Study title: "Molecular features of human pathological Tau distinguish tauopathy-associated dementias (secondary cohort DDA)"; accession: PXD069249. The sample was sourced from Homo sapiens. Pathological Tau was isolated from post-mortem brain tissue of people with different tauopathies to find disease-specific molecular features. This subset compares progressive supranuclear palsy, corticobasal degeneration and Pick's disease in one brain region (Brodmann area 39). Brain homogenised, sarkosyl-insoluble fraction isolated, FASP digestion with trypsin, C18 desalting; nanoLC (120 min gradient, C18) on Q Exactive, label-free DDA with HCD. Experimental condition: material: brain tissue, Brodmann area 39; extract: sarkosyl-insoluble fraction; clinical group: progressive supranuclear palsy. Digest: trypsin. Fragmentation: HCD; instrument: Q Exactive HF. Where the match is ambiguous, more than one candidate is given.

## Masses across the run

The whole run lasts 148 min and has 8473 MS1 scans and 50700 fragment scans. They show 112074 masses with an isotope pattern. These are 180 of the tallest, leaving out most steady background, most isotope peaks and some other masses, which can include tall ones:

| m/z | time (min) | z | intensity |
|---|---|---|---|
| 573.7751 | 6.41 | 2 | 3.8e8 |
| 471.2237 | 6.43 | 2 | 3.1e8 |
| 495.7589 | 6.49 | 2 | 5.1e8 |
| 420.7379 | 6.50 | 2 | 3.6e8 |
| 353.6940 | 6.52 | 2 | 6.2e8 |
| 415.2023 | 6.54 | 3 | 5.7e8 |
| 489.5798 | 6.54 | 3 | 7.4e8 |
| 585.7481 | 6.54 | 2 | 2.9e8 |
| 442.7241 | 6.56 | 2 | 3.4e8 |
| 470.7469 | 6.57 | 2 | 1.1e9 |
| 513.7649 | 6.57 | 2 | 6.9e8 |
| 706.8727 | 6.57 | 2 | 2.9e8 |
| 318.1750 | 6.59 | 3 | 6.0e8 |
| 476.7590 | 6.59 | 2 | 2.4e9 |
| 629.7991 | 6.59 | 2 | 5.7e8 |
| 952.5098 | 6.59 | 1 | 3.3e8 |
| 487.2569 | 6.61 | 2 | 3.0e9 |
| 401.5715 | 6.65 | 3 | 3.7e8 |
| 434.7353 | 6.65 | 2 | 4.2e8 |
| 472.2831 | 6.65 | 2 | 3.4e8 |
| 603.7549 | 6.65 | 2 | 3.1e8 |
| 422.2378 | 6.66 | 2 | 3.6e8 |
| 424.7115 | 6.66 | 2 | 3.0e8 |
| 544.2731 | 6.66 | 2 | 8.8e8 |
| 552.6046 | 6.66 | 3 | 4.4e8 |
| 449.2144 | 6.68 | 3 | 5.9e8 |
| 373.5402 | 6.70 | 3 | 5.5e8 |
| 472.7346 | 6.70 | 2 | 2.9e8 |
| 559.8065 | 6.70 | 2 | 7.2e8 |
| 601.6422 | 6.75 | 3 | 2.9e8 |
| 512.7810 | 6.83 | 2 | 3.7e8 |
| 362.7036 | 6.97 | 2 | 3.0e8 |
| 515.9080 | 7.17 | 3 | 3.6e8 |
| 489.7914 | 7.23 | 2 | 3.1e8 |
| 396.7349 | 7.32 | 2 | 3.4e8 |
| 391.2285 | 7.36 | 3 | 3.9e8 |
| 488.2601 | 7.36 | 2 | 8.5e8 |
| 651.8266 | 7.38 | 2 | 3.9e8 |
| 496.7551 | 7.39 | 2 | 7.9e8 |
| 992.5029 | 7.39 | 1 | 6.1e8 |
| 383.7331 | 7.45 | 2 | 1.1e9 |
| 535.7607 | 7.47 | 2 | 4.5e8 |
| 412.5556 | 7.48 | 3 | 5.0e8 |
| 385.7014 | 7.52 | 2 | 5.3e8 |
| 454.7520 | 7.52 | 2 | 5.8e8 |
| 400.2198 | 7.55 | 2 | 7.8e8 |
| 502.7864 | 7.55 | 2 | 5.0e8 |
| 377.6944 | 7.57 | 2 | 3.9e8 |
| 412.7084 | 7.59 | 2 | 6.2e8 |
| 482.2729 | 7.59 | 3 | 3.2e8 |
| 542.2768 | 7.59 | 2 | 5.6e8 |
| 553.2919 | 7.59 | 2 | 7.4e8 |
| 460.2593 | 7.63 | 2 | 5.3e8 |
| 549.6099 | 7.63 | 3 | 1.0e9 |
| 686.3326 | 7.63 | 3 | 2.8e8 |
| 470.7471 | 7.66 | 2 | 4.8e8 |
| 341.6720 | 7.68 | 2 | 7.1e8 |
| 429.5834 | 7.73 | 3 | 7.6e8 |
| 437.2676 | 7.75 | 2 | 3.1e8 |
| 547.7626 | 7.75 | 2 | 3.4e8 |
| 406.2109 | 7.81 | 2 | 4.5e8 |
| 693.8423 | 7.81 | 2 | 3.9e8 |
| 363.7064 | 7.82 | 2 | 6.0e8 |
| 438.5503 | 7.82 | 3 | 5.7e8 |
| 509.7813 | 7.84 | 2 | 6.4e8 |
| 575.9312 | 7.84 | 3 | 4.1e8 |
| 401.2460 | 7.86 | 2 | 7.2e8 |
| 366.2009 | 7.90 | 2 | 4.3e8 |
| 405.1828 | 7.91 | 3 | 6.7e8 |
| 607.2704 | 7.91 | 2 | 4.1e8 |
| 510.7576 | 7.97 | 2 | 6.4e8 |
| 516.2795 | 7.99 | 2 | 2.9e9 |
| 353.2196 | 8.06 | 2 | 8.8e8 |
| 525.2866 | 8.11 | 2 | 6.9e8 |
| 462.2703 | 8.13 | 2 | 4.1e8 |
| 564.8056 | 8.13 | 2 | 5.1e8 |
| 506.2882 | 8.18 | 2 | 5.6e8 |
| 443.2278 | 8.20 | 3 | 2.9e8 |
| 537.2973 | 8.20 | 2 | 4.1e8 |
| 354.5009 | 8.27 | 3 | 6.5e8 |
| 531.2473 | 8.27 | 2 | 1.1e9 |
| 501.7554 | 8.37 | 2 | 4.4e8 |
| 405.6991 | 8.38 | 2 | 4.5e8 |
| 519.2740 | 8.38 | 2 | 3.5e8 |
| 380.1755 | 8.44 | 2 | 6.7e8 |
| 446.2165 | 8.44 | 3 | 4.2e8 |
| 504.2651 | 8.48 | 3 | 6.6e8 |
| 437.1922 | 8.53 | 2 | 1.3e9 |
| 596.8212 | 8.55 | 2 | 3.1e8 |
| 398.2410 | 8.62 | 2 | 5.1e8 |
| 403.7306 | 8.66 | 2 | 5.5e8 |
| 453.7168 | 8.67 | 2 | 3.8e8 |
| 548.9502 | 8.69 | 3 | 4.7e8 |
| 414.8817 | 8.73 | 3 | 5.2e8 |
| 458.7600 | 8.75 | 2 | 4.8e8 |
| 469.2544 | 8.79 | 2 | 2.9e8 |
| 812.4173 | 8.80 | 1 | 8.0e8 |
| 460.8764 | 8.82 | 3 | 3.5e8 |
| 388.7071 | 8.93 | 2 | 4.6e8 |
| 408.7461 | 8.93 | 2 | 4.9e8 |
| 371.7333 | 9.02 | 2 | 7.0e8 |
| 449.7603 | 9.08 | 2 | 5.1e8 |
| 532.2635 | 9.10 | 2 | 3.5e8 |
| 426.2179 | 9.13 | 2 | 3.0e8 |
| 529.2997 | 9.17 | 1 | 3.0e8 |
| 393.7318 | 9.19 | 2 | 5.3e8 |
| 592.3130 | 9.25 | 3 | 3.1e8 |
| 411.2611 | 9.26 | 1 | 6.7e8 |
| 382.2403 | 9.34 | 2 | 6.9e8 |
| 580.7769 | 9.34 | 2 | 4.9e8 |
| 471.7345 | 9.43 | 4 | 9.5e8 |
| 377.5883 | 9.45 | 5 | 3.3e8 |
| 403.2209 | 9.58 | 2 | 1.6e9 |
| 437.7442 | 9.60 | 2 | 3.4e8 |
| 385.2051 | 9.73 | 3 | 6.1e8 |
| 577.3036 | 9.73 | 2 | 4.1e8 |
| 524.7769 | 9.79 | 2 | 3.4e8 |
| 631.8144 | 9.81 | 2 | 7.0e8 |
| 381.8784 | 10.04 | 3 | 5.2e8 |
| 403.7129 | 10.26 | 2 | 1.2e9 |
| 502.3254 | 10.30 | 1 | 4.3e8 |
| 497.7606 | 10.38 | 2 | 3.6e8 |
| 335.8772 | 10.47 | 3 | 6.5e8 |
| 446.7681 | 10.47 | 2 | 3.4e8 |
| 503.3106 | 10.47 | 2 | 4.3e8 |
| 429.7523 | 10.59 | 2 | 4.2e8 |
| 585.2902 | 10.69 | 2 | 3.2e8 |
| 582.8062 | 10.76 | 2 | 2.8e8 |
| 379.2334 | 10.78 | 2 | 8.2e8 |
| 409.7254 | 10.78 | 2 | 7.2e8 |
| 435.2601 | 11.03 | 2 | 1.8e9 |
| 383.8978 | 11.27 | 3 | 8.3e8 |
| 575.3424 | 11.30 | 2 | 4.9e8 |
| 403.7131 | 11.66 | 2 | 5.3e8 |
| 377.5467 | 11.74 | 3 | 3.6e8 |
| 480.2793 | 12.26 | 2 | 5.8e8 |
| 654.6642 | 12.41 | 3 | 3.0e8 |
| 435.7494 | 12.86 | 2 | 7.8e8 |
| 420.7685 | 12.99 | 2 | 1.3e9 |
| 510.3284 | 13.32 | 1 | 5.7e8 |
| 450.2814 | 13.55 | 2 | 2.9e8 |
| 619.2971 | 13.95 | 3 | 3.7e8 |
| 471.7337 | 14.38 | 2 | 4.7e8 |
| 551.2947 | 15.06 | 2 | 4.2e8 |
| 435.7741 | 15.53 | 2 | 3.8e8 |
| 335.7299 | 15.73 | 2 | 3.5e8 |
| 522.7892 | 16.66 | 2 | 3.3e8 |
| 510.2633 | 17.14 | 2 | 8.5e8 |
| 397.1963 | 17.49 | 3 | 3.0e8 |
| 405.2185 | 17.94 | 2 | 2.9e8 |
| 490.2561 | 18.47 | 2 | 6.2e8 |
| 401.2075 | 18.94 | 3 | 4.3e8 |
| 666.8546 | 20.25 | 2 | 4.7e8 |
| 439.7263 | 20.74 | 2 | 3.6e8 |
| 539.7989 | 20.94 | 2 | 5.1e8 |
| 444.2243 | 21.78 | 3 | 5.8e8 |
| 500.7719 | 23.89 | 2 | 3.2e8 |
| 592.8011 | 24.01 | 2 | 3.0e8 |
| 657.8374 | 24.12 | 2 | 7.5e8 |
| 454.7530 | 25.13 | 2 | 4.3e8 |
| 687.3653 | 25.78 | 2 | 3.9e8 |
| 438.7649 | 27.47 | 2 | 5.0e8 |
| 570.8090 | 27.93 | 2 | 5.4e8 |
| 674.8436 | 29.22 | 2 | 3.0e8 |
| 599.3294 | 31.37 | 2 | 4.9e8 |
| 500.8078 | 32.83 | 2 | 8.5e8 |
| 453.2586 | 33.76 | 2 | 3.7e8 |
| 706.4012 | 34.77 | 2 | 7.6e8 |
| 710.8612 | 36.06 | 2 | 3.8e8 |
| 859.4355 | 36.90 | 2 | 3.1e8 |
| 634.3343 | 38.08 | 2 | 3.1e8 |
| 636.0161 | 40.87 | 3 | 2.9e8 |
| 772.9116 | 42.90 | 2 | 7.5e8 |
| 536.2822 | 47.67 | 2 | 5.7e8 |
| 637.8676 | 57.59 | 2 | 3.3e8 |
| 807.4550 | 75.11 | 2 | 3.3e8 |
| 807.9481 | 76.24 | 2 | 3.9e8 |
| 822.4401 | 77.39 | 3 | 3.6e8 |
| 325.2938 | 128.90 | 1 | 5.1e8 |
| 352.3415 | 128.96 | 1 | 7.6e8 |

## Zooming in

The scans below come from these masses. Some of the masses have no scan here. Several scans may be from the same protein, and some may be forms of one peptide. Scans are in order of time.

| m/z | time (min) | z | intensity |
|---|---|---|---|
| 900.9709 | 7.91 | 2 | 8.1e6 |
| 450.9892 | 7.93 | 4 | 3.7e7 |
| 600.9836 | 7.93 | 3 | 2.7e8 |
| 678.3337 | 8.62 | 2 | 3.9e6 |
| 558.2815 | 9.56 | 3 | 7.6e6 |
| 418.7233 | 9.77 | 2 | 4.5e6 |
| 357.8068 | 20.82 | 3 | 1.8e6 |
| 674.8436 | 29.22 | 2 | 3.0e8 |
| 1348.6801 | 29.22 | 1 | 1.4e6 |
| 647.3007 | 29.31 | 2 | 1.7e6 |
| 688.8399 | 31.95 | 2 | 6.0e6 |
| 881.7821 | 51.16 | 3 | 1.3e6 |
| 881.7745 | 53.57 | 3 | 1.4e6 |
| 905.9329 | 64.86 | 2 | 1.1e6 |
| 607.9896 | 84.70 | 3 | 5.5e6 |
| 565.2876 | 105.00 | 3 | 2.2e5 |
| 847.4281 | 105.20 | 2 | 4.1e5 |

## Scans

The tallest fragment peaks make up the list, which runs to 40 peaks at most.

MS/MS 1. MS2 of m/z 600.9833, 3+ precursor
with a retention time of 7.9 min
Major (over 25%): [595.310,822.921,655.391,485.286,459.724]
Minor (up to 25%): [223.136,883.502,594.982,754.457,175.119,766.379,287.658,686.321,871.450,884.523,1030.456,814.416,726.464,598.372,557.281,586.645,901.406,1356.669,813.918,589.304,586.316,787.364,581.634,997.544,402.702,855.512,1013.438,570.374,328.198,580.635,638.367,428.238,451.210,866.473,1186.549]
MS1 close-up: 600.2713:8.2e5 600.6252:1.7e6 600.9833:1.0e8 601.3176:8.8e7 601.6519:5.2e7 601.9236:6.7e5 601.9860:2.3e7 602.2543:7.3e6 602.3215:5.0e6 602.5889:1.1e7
Leading candidate: RLSQIGVENTEENRR
Confidence in the match: 0.99
Explained peaks:
y(1): 175.119
y(3)++: 223.136
y(4)++: 287.658
b(6)++: 328.198
y(6)++: 402.702
y(3)-NH3: 428.238
y(7)-NH3++: 451.210
y(7)++: 459.724
b(4): 485.286
y(4)-NH3: 557.281
a(5): 570.374
p-H2O+++: 594.982
p-NH3+++: 595.310
b(5): 598.372
b(6)-NH3: 638.367
b(6): 655.391
y(5)-NH3: 686.321
a(7): 726.464
b(7): 754.457
y(13)++: 766.379
y(6)-NH3: 787.364
b(14)++: 813.918
y(14)-NH3++: 814.416
y(14)++: 822.921
a(8): 855.512
b(8)-NH3: 866.473
b(8): 883.502
y(7)-NH3: 901.406
b(9): 997.544
y(8)-NH3: 1030.456
y(10)-NH3: 1186.549
b(12): 1356.669

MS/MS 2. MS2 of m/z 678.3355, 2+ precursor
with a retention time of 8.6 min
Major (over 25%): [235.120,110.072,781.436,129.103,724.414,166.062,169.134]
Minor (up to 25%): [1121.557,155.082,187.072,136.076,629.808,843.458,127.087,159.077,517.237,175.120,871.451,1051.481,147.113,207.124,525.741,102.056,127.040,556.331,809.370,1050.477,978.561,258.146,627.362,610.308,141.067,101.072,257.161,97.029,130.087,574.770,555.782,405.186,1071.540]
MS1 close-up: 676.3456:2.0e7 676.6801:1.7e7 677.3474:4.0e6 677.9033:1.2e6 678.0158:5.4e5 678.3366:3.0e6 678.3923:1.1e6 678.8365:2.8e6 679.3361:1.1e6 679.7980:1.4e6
Leading candidate: PHS[Formyl]YPALSAEQK
Confidence in the match: 0.20
Close rivals: PHSYPALS[Formyl]AEQK (0.15); something else (0.65)
The fragments leave the site open.
Explained peaks for the first candidate:
Q immonium: 101.072
E immonium: 102.056
H immonium: 110.072
y(1)-H2O: 129.103
y(1)-NH3: 130.087
Y immonium: 136.076
y(1): 147.113
a(2): 207.124
b(2): 235.120
y(2)-H2O: 257.161
y(2)-NH3: 258.146
y(11)++: 629.808
y(8): 843.458
y(10): 1121.557

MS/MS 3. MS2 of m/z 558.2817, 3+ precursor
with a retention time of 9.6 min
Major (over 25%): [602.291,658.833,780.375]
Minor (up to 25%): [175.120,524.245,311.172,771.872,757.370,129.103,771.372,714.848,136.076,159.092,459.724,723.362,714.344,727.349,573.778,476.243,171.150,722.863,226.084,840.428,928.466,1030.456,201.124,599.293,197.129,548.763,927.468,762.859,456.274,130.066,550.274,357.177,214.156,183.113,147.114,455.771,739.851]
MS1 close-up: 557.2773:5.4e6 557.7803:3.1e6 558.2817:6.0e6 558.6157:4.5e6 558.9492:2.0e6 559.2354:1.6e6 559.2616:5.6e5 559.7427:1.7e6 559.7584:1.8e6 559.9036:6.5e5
Compared with scan 1, the neutral mass is about 128.10 Da lighter. Shared peaks include that scan's y(1) and y(7)++. Shifted by that mass: that scan's b(4) to 357.177 (b(3) here).
Leading candidate: LS[Formyl]QIGVENTEENRR
Confidence in the match: 0.80
Close rivals: something else (0.20)
Explained peaks:
y(1): 175.120
a(2): 201.124
b(3): 357.177
y(7)++: 459.724
y(8)++: 524.245
y(9)++: 573.778
y(10)++: 602.291
y(11)++: 658.833
y(12)-NH3++: 714.344
y(12)-NH3++ isotope: 714.848
y(12)++: 722.863
y(12)++ isotope: 723.362
y(13)-H2O++: 771.372
y(13)-H2O++ isotope: 771.872
y(13)++: 780.375
y(8)-NH3: 1030.456

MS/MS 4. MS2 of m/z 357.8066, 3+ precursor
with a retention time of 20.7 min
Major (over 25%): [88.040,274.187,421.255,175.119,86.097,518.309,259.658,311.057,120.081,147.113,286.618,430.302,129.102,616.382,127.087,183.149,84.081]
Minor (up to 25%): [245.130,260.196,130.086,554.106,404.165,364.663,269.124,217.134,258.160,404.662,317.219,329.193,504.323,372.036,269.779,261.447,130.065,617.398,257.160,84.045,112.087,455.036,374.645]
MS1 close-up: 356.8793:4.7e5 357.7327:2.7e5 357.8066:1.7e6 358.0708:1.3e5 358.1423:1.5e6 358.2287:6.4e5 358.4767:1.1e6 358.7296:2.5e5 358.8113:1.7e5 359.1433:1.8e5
Leading candidate: DDNGVPFVR plus an iron(III) ion in place of three protons (+52.911 Da), site not determined
Confidence in the match: 0.90
Explained peaks:
D immonium: 88.040
R-NH3 immonium: 112.087
F immonium: 120.081
y(1): 175.119
y(2)-NH3: 257.160
y(4)++: 259.658
y(2): 274.187
y(6)-NH3++: 329.193
y(3): 421.255
b(4): 455.036
y(4): 518.309
b(5): 554.106

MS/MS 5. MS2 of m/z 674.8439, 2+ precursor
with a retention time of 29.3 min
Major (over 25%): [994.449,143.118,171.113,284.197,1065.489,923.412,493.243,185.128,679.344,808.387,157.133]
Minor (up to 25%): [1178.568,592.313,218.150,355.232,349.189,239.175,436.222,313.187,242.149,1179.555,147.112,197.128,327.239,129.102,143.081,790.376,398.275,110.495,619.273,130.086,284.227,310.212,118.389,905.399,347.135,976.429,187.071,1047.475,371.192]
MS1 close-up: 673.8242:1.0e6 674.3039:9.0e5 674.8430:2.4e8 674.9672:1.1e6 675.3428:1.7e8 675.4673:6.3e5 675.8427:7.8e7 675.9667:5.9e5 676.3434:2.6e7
Leading candidate: GILAADESVGSMAK
Confidence in the match: 0.99
Explained peaks:
y(1)-H2O: 129.102
y(1)-NH3: 130.086
AA internal: 143.081
a(2): 143.118
y(1): 147.112
LA-CO internal: 157.133
b(2): 171.113
LA internal: 185.128
AD internal: 187.071
y(2): 218.150
b(3): 284.197
a(4): 327.239
y(3): 349.189
b(4): 355.232
LAAD internal: 371.192
y(4): 436.222
y(5): 493.243
y(6): 592.313
y(7): 679.344
y(8)-H2O: 790.376
y(8): 808.387
y(9)-H2O: 905.399
y(9): 923.412
y(10): 994.449
y(11)-H2O: 1047.475
y(11): 1065.489
y(12): 1178.568

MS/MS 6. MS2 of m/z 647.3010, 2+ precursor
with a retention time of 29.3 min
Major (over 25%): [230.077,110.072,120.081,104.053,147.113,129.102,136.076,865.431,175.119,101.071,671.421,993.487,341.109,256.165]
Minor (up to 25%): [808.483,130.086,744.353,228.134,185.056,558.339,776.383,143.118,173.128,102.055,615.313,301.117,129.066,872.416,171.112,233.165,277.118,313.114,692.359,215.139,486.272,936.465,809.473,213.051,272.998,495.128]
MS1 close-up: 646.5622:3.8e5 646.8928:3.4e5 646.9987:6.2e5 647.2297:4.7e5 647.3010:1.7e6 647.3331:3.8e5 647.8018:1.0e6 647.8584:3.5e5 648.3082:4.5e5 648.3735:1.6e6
Leading candidate: DNAGAAT[Formyl]EEFIK
Confidence in the match: 0.35
Close rivals: something else (0.65)
Explained peaks:
E immonium: 102.055
F immonium: 120.081
y(1)-H2O: 129.102
y(1)-NH3: 130.086
y(1): 147.113
b(2)-NH3: 213.051
b(2): 230.077
b(3): 301.117
b(4)-NH3: 341.109
y(6)-H2O: 776.383
y(7): 865.431
y(8): 936.465
y(9): 993.487

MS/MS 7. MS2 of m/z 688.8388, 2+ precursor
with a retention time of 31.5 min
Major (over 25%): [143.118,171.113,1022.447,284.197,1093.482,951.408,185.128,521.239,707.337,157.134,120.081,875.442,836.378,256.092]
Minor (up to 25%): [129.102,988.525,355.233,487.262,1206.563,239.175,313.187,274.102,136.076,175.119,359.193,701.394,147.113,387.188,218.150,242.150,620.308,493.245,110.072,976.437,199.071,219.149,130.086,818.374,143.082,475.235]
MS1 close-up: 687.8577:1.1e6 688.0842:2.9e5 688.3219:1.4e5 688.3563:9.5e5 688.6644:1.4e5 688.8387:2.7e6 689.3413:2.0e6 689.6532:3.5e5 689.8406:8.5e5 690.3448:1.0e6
Compared with scan 5, this peptide measures about 27.99 Da heavier. Shared peaks include that scan's b(2), b(3), b(4), y(1) and y(2). Shifted by that mass: that scan's y(5) to 521.239, y(6) to 620.308, y(7) to 707.337, y(8) to 836.378, y(9) to 951.408.
Leading candidate: GILAADESVGS[Formyl]MAK
Confidence in the match: 0.85
Close rivals: something else (0.15)
Explained peaks:
y(1)-H2O: 129.102
y(1)-NH3: 130.086
AA internal: 143.082
a(2): 143.118
y(1): 147.113
LA-CO internal: 157.134
b(2): 171.113
LA internal: 185.128
y(2): 218.150
b(3): 284.197
b(4): 355.233
y(5): 521.239
y(6): 620.308
y(7): 707.337
y(8)-H2O: 818.374
y(8): 836.378
y(9): 951.408
y(10): 1022.447
y(11): 1093.482
y(12): 1206.563

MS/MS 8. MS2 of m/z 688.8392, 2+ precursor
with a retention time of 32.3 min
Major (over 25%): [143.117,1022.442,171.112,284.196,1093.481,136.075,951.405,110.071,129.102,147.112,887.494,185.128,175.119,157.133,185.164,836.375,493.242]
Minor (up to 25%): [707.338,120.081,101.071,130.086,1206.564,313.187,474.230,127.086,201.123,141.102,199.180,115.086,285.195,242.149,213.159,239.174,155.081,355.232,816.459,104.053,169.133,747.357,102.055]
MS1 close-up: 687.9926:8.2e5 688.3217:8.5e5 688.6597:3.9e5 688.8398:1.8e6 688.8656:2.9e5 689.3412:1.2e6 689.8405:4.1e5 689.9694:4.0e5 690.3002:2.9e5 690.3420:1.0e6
Same precursor as scan 7. A modification may sit on another residue here, which would move the fragments between the two sites. Recurring here: that scan's b(4), y(1), y(7), y(8), y(9), y(10), y(11) and y(12).
Leading candidate: GILAADES[Formyl]VGSMAK
Confidence in the match: 0.85
Close rivals: something else (0.15)
Explained peaks:
E immonium: 102.055
M immonium: 104.053
y(1)-H2O: 129.102
y(1)-NH3: 130.086
a(2): 143.117
y(1): 147.112
LA-CO internal: 157.133
b(2): 171.112
LA internal: 185.128
y(2)-NH3: 201.123
b(3): 284.196
b(4): 355.232
y(5): 493.242
y(7): 707.338
y(8): 836.375
y(9): 951.405
y(10): 1022.442
y(11): 1093.481
y(12): 1206.564

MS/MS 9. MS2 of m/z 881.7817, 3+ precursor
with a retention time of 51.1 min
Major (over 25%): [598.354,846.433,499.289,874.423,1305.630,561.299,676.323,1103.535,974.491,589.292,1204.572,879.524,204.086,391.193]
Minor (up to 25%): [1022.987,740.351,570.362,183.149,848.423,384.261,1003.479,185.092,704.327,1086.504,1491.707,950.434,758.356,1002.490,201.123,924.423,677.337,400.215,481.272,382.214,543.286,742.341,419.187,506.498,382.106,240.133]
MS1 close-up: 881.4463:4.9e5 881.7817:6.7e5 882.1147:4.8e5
Leading candidate: VDKGVVPLAGTDGETTT[Formyl]QGLDGLSER
Confidence in the match: 0.85
Close rivals: something else (0.15)
Explained peaks:
LS internal: 201.123
b(4)-H2O: 382.214
KGVV internal: 384.261
y(3): 391.193
b(4): 400.215
b(5)-H2O: 481.272
b(5): 499.289
y(5)-H2O: 543.286
y(5): 561.299
a(6): 570.362
b(6): 598.354
y(6): 676.323
y(8): 846.433
b(9): 879.524
y(9): 974.491
y(10)-NH3: 1086.504
y(10): 1103.535
y(11): 1204.572
y(12): 1305.630
y(14): 1491.707

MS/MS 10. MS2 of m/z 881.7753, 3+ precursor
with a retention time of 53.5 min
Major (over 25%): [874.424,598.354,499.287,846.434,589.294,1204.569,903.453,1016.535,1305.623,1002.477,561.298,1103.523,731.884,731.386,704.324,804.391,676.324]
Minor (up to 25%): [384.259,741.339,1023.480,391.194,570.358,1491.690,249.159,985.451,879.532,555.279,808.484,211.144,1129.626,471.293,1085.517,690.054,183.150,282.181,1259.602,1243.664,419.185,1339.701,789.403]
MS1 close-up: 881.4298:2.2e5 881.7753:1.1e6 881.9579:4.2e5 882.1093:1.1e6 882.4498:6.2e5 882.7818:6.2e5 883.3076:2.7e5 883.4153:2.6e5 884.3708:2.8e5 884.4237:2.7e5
Leading candidate: VDKGVVPLAGTDGETTTQGLDGLS[Formyl]ER
Confidence in the match: 0.45
Close rivals: something else (0.55)
Explained peaks:
PL-CO internal: 183.150
PL internal: 211.144
PLA internal: 282.181
KGVV internal: 384.259
y(3): 419.185
a(5): 471.293
b(5): 499.287
PLAGTD internal: 555.279
a(6): 570.358
y(5): 589.294
b(6): 598.354
y(6): 704.324
b(8): 808.484
y(8): 874.424
b(9): 879.532
y(9)-NH3: 985.451
y(9): 1002.477
y(20)++: 1023.480
y(10)-H2O: 1085.517
y(10): 1103.523
y(11): 1204.569
y(12): 1305.623
y(14): 1491.690

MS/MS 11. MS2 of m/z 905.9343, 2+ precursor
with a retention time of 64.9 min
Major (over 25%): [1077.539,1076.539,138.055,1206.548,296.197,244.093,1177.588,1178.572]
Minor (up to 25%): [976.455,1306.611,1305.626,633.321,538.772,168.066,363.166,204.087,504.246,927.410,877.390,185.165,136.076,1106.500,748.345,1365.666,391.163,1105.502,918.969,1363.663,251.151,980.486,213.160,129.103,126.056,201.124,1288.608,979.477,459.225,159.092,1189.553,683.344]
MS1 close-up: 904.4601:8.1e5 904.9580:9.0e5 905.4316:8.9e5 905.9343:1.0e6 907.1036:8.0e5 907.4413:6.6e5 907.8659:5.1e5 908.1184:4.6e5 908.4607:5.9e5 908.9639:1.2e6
Leading candidate: unidentified

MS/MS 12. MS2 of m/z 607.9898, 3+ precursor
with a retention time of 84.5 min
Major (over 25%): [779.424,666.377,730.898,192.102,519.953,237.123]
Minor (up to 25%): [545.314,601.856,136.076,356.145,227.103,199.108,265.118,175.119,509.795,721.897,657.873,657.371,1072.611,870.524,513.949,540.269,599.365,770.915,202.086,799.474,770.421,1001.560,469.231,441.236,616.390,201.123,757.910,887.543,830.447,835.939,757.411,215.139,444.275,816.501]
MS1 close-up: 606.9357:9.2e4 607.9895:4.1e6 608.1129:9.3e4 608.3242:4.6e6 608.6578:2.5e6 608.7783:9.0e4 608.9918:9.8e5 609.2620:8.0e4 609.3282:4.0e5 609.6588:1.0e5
Leading candidate: YTPEEIAMATVTALRR
Confidence in the match: 0.99
Explained peaks:
Y immonium: 136.076
y(1): 175.119
TP internal: 199.108
TV internal: 201.123
PE internal: 227.103
a(2): 237.123
b(2): 265.118
PEE internal: 356.145
y(8)++: 444.275
PEEI internal: 469.231
y(9)++: 509.795
y(14)+++: 519.953
PEEIA internal: 540.269
y(10)++: 545.314
y(5)-NH3: 599.365
y(11)++: 601.856
y(5): 616.390
y(12)-H2O++: 657.371
y(12)-H2O++ isotope: 657.873
y(12)++: 666.377
y(13)-H2O++: 721.897
y(13)++: 730.898
y(14)-H2O++: 770.421
y(14)-NH3++: 770.915
y(14)++: 779.424
y(7)-NH3: 799.474
y(7): 816.501
y(8)-NH3: 870.524
y(8): 887.543
y(9)-NH3: 1001.560

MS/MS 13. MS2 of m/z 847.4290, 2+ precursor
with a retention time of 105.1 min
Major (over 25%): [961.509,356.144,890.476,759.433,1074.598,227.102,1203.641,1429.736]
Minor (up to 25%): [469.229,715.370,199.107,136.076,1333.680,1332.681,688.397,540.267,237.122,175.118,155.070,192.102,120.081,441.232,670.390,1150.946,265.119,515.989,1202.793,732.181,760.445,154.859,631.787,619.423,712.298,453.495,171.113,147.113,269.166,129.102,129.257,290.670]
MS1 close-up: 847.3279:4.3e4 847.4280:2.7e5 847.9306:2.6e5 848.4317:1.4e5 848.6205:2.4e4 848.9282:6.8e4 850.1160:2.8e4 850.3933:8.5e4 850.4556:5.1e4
Leading candidate: YTPEEIAMAT[Formyl]VTALR
Confidence in the match: 0.45
Close rivals: YTPEEIAMATVT[Formyl]ALR (0.40); something else (0.15)
The fragments leave the site open.
Explained peaks for the first candidate:
Y immonium: 136.076
TP-CO internal: 171.113
y(1): 175.118
TP internal: 199.107
PE internal: 227.102
a(2): 237.122
b(2): 265.119
PEE internal: 356.144
PEEI internal: 469.229
PEEIA internal: 540.267
y(6)-H2O: 670.390
y(6): 688.397
y(13)++: 715.370
y(7): 759.433
y(8): 890.476
y(9): 961.509
y(10): 1074.598
y(11): 1203.641
y(12): 1332.681
y(12) isotope: 1333.680
y(13): 1429.736

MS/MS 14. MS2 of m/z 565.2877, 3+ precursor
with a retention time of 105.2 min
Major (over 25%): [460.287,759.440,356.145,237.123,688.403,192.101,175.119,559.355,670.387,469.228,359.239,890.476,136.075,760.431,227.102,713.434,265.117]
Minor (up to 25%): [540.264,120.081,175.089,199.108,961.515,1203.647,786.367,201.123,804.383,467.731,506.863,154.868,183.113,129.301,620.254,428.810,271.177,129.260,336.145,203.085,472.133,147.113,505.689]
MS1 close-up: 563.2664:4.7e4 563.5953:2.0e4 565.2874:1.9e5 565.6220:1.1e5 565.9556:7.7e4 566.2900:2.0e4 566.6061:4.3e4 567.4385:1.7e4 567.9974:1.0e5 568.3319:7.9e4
Compared with scan 12, the neutral mass is about 128.11 Da lighter. Recurring here: that scan's b(2) and y(1). Shifted by that mass: scan 12's y(7) to 688.403 (y(6) here), y(8) to 759.440 (y(7) here).
Leading candidate: YTPEEIAMAT[Formyl]VTALR
Confidence in the match: 0.90
Explained peaks:
Y immonium: 136.075
AM-CO internal: 175.089
y(1): 175.119
VT-H2O internal: 183.113
TP internal: 199.108
VT internal: 201.123
AM internal: 203.085
PE internal: 227.102
a(2): 237.123
b(2): 265.117
y(2)-NH3: 271.177
PEE internal: 356.145
y(3): 359.239
y(4): 460.287
PEEI internal: 469.228
PEEIA internal: 540.264
y(5): 559.355
b(5): 620.254
y(6)-H2O: 670.387
y(6): 688.403
y(7): 759.440
b(7)-H2O: 786.367
b(7): 804.383
y(8): 890.476
y(9): 961.515
y(11): 1203.647

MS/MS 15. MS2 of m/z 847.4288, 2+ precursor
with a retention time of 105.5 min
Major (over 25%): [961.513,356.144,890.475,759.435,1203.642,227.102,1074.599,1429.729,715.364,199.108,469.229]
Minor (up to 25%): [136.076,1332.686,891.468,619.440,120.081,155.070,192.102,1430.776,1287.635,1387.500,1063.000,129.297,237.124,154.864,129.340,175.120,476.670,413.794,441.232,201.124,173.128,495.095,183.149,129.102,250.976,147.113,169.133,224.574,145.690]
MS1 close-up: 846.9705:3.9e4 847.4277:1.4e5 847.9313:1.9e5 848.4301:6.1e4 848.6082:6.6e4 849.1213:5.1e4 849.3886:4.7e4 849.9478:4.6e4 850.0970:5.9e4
Leading candidate: YTPEEIAMAT[Formyl]VTALR
Confidence in the match: 0.45
Close rivals: YTPEEIAMATVT[Formyl]ALR (0.40); something else (0.15)
The fragments leave the site open.
Explained peaks for the first candidate:
Y immonium: 136.076
VT-CO internal: 173.128
y(1): 175.120
TP internal: 199.108
VT internal: 201.124
PE internal: 227.102
a(2): 237.124
PEE internal: 356.144
PEEI internal: 469.229
y(13)++: 715.364
y(7): 759.435
y(8): 890.475
y(9): 961.513
y(10): 1074.599
y(11): 1203.642
y(12): 1332.686
y(13): 1429.729

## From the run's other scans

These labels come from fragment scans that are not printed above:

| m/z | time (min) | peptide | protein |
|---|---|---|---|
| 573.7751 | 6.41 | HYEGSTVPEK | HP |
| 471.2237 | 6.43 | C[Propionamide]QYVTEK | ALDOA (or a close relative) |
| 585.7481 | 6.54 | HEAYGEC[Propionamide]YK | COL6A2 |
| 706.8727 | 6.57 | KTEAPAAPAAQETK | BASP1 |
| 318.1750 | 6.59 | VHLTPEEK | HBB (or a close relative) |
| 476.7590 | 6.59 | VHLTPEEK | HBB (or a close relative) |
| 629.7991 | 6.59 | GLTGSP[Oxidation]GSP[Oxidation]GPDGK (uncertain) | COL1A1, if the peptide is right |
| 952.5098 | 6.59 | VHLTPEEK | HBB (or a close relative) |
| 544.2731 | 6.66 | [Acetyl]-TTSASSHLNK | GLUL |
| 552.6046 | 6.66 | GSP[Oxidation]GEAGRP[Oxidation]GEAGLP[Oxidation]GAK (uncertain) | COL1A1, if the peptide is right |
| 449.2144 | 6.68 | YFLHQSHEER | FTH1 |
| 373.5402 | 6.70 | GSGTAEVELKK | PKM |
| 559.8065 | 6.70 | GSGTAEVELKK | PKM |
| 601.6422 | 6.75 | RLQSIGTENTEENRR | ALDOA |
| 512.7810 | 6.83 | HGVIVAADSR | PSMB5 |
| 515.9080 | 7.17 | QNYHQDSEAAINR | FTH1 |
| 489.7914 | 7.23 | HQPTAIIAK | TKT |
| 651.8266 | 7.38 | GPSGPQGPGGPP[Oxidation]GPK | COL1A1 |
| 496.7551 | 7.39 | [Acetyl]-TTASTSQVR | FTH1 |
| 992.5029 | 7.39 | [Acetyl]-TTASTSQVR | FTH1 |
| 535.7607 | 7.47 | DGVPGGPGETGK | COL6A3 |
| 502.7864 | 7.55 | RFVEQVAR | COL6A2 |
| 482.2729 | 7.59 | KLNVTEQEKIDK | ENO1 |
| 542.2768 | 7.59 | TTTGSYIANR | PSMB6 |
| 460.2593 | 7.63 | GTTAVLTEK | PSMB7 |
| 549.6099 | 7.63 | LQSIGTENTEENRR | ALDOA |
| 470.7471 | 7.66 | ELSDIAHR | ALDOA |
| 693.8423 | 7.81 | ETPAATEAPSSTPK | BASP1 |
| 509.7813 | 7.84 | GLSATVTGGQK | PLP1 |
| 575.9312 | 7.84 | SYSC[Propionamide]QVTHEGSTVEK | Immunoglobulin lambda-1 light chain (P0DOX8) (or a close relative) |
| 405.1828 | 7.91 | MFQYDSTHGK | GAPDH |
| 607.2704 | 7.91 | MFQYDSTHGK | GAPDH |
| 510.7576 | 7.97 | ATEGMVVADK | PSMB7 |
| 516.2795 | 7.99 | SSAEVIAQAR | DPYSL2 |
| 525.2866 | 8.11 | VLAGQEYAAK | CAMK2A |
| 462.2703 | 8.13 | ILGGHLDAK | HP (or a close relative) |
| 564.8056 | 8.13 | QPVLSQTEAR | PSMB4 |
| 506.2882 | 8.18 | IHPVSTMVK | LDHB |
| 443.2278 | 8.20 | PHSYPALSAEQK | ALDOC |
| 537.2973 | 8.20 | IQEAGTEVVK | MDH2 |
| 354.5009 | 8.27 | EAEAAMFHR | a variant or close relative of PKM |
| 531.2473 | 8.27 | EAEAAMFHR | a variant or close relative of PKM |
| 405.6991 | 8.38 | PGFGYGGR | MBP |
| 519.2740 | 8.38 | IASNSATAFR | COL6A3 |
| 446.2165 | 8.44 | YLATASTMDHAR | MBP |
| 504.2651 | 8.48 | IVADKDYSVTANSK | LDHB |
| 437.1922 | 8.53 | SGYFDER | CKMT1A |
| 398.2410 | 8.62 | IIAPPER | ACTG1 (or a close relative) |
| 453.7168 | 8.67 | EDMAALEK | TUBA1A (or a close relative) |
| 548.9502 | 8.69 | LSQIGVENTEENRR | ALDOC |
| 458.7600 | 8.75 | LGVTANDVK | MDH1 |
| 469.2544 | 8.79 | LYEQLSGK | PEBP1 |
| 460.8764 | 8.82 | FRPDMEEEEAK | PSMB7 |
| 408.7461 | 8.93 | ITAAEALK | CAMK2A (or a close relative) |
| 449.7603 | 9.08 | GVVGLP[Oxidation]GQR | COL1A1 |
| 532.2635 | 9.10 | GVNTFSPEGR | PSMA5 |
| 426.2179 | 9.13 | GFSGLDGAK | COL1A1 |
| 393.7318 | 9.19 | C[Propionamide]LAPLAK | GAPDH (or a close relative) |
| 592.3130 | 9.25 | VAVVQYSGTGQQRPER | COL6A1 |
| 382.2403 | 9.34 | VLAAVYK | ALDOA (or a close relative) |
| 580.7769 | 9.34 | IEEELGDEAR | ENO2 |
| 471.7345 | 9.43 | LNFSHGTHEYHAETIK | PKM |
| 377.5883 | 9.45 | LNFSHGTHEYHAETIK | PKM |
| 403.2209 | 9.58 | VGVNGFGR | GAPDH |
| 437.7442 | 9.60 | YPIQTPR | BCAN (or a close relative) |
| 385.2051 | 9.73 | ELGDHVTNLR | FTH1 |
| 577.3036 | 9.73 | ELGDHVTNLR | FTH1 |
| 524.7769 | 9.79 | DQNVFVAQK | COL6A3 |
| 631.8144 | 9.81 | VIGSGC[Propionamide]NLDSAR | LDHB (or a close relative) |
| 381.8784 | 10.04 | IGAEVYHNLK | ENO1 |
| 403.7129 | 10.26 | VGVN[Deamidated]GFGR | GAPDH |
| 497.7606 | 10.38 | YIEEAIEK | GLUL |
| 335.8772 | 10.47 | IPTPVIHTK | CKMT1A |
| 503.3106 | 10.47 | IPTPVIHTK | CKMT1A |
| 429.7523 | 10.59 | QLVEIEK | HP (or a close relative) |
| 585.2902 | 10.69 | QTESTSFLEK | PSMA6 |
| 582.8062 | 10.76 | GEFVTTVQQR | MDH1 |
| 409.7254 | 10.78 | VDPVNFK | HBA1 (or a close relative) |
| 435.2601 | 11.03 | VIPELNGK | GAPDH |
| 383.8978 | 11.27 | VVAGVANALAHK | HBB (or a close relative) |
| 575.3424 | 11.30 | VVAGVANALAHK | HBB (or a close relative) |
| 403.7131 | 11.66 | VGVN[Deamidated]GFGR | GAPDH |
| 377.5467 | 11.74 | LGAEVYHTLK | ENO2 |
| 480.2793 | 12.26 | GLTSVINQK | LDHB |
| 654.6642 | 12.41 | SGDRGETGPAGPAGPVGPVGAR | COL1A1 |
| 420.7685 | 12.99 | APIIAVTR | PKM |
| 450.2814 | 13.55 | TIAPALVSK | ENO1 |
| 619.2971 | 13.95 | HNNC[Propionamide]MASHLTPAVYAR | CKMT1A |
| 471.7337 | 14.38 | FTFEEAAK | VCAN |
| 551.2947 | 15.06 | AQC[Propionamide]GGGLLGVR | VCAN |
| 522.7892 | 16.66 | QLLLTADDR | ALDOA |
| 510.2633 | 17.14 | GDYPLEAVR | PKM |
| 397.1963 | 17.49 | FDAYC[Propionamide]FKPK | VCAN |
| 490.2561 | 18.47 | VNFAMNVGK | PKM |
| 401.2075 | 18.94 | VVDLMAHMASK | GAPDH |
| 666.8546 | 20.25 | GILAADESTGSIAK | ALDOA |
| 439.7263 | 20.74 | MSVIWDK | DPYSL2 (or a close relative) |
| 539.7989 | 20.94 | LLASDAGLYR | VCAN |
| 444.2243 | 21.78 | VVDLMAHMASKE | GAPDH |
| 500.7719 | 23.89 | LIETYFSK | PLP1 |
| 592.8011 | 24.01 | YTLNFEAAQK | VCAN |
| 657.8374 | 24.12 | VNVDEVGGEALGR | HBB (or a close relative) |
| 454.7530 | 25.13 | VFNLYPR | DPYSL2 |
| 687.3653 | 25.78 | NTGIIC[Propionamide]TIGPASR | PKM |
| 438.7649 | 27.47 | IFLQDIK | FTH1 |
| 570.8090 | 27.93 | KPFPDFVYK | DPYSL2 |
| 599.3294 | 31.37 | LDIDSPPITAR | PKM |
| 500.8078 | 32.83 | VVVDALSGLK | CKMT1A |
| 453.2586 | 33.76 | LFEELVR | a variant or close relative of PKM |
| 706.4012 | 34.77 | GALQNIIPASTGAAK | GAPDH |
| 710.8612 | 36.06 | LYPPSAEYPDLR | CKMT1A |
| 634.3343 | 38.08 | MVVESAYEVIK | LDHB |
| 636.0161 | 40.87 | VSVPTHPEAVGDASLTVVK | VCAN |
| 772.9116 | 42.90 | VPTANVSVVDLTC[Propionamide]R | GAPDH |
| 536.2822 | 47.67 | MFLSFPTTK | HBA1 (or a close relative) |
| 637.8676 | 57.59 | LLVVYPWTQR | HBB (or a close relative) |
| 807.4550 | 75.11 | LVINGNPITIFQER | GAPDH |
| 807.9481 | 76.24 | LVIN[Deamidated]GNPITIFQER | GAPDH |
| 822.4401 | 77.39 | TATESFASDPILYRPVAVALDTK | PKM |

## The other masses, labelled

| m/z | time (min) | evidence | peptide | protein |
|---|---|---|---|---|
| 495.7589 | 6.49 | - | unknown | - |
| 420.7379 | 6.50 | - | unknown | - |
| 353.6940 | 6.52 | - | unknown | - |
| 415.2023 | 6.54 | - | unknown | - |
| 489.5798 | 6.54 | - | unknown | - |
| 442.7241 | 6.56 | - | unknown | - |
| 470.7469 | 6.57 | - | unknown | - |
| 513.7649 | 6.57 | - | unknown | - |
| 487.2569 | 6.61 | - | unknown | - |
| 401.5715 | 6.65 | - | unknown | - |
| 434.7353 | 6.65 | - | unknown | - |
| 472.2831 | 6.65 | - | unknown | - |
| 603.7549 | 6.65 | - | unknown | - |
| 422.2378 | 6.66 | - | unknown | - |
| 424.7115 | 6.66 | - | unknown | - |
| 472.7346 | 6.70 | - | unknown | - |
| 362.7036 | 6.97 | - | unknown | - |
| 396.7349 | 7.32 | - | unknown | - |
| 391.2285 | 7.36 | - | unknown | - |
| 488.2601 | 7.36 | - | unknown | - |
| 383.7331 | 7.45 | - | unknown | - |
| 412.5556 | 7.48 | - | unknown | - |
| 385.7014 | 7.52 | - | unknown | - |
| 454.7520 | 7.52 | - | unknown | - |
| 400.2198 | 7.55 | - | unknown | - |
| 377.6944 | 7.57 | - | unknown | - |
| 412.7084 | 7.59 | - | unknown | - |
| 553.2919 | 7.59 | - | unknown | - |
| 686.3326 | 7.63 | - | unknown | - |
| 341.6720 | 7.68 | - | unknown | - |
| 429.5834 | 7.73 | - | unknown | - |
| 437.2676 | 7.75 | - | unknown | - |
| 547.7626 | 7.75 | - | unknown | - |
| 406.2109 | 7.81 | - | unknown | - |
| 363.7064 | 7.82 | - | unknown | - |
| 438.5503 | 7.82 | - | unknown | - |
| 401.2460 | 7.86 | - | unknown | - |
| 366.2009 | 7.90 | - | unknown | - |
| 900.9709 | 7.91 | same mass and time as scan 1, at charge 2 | RLSQIGVENTEENRR | ALDOC |
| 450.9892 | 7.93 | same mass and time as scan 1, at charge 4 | RLSQIGVENTEENRR | ALDOC |
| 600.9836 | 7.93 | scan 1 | RLSQIGVENTEENRR | ALDOC |
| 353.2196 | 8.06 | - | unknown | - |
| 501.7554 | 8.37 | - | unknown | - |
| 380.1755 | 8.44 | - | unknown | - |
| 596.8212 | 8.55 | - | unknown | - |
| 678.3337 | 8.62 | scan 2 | PHS[Formyl]YPALSAEQK (only a guess) | ALDOC, if the peptide is right |
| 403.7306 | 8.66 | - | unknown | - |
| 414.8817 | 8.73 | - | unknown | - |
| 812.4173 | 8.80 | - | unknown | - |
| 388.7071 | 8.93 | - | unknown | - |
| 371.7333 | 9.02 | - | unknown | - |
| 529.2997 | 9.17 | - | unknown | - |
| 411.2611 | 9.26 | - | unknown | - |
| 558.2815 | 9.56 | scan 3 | LS[Formyl]QIGVENTEENRR (uncertain) | ALDOC, if the peptide is right |
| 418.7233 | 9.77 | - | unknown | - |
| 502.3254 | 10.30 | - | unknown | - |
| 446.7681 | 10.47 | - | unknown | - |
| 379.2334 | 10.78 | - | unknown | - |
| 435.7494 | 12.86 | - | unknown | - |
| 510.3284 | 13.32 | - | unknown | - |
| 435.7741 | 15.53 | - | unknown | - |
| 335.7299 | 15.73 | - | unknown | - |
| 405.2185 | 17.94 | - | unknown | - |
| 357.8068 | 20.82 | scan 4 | DDNGVPFVR with an iron(III) ion in place of three protons (+52.911 Da); the site is not settled | ALDOC |
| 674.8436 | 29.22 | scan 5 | GILAADESVGSMAK | ALDOC |
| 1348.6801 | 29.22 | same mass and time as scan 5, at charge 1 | GILAADESVGSMAK | ALDOC |
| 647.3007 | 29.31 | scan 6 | DNAGAAT[Formyl]EEFIK (only a guess) | ALDOC, if the peptide is right |
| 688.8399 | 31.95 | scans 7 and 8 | GILAADES[Formyl]VGSMAK | ALDOC |
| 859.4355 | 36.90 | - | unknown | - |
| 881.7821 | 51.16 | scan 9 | VDKGVVPLAGTDGETTT[Formyl]QGLDGLSER | ALDOC |
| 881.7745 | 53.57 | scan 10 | VDKGVVPLAGTDGETTTQGLDGLS[Formyl]ER (only a guess) | ALDOC, if the peptide is right |
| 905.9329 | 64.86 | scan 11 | unknown | - |
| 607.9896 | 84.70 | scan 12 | YTPEEIAMATVTALRR | ALDOC |
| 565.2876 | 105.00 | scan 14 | YTPEEIAMAT[Formyl]VTALR | ALDOC |
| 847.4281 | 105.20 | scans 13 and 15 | YTPEEIAMAT[Formyl]VTALR (site uncertain) | ALDOC |
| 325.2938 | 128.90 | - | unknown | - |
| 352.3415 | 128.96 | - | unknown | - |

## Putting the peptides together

- Scans 1, 4, 5, 7, 8, 9, 12, 13, 14 and 15: 6 peptides of Fructose-bisphosphate aldolase C (ALDOC, P09972). These scans cover residues 29-57, 88-96, 109-134 and 244-259 of its 364 residues. Scans 2, 3, 6 and 10 may belong here too.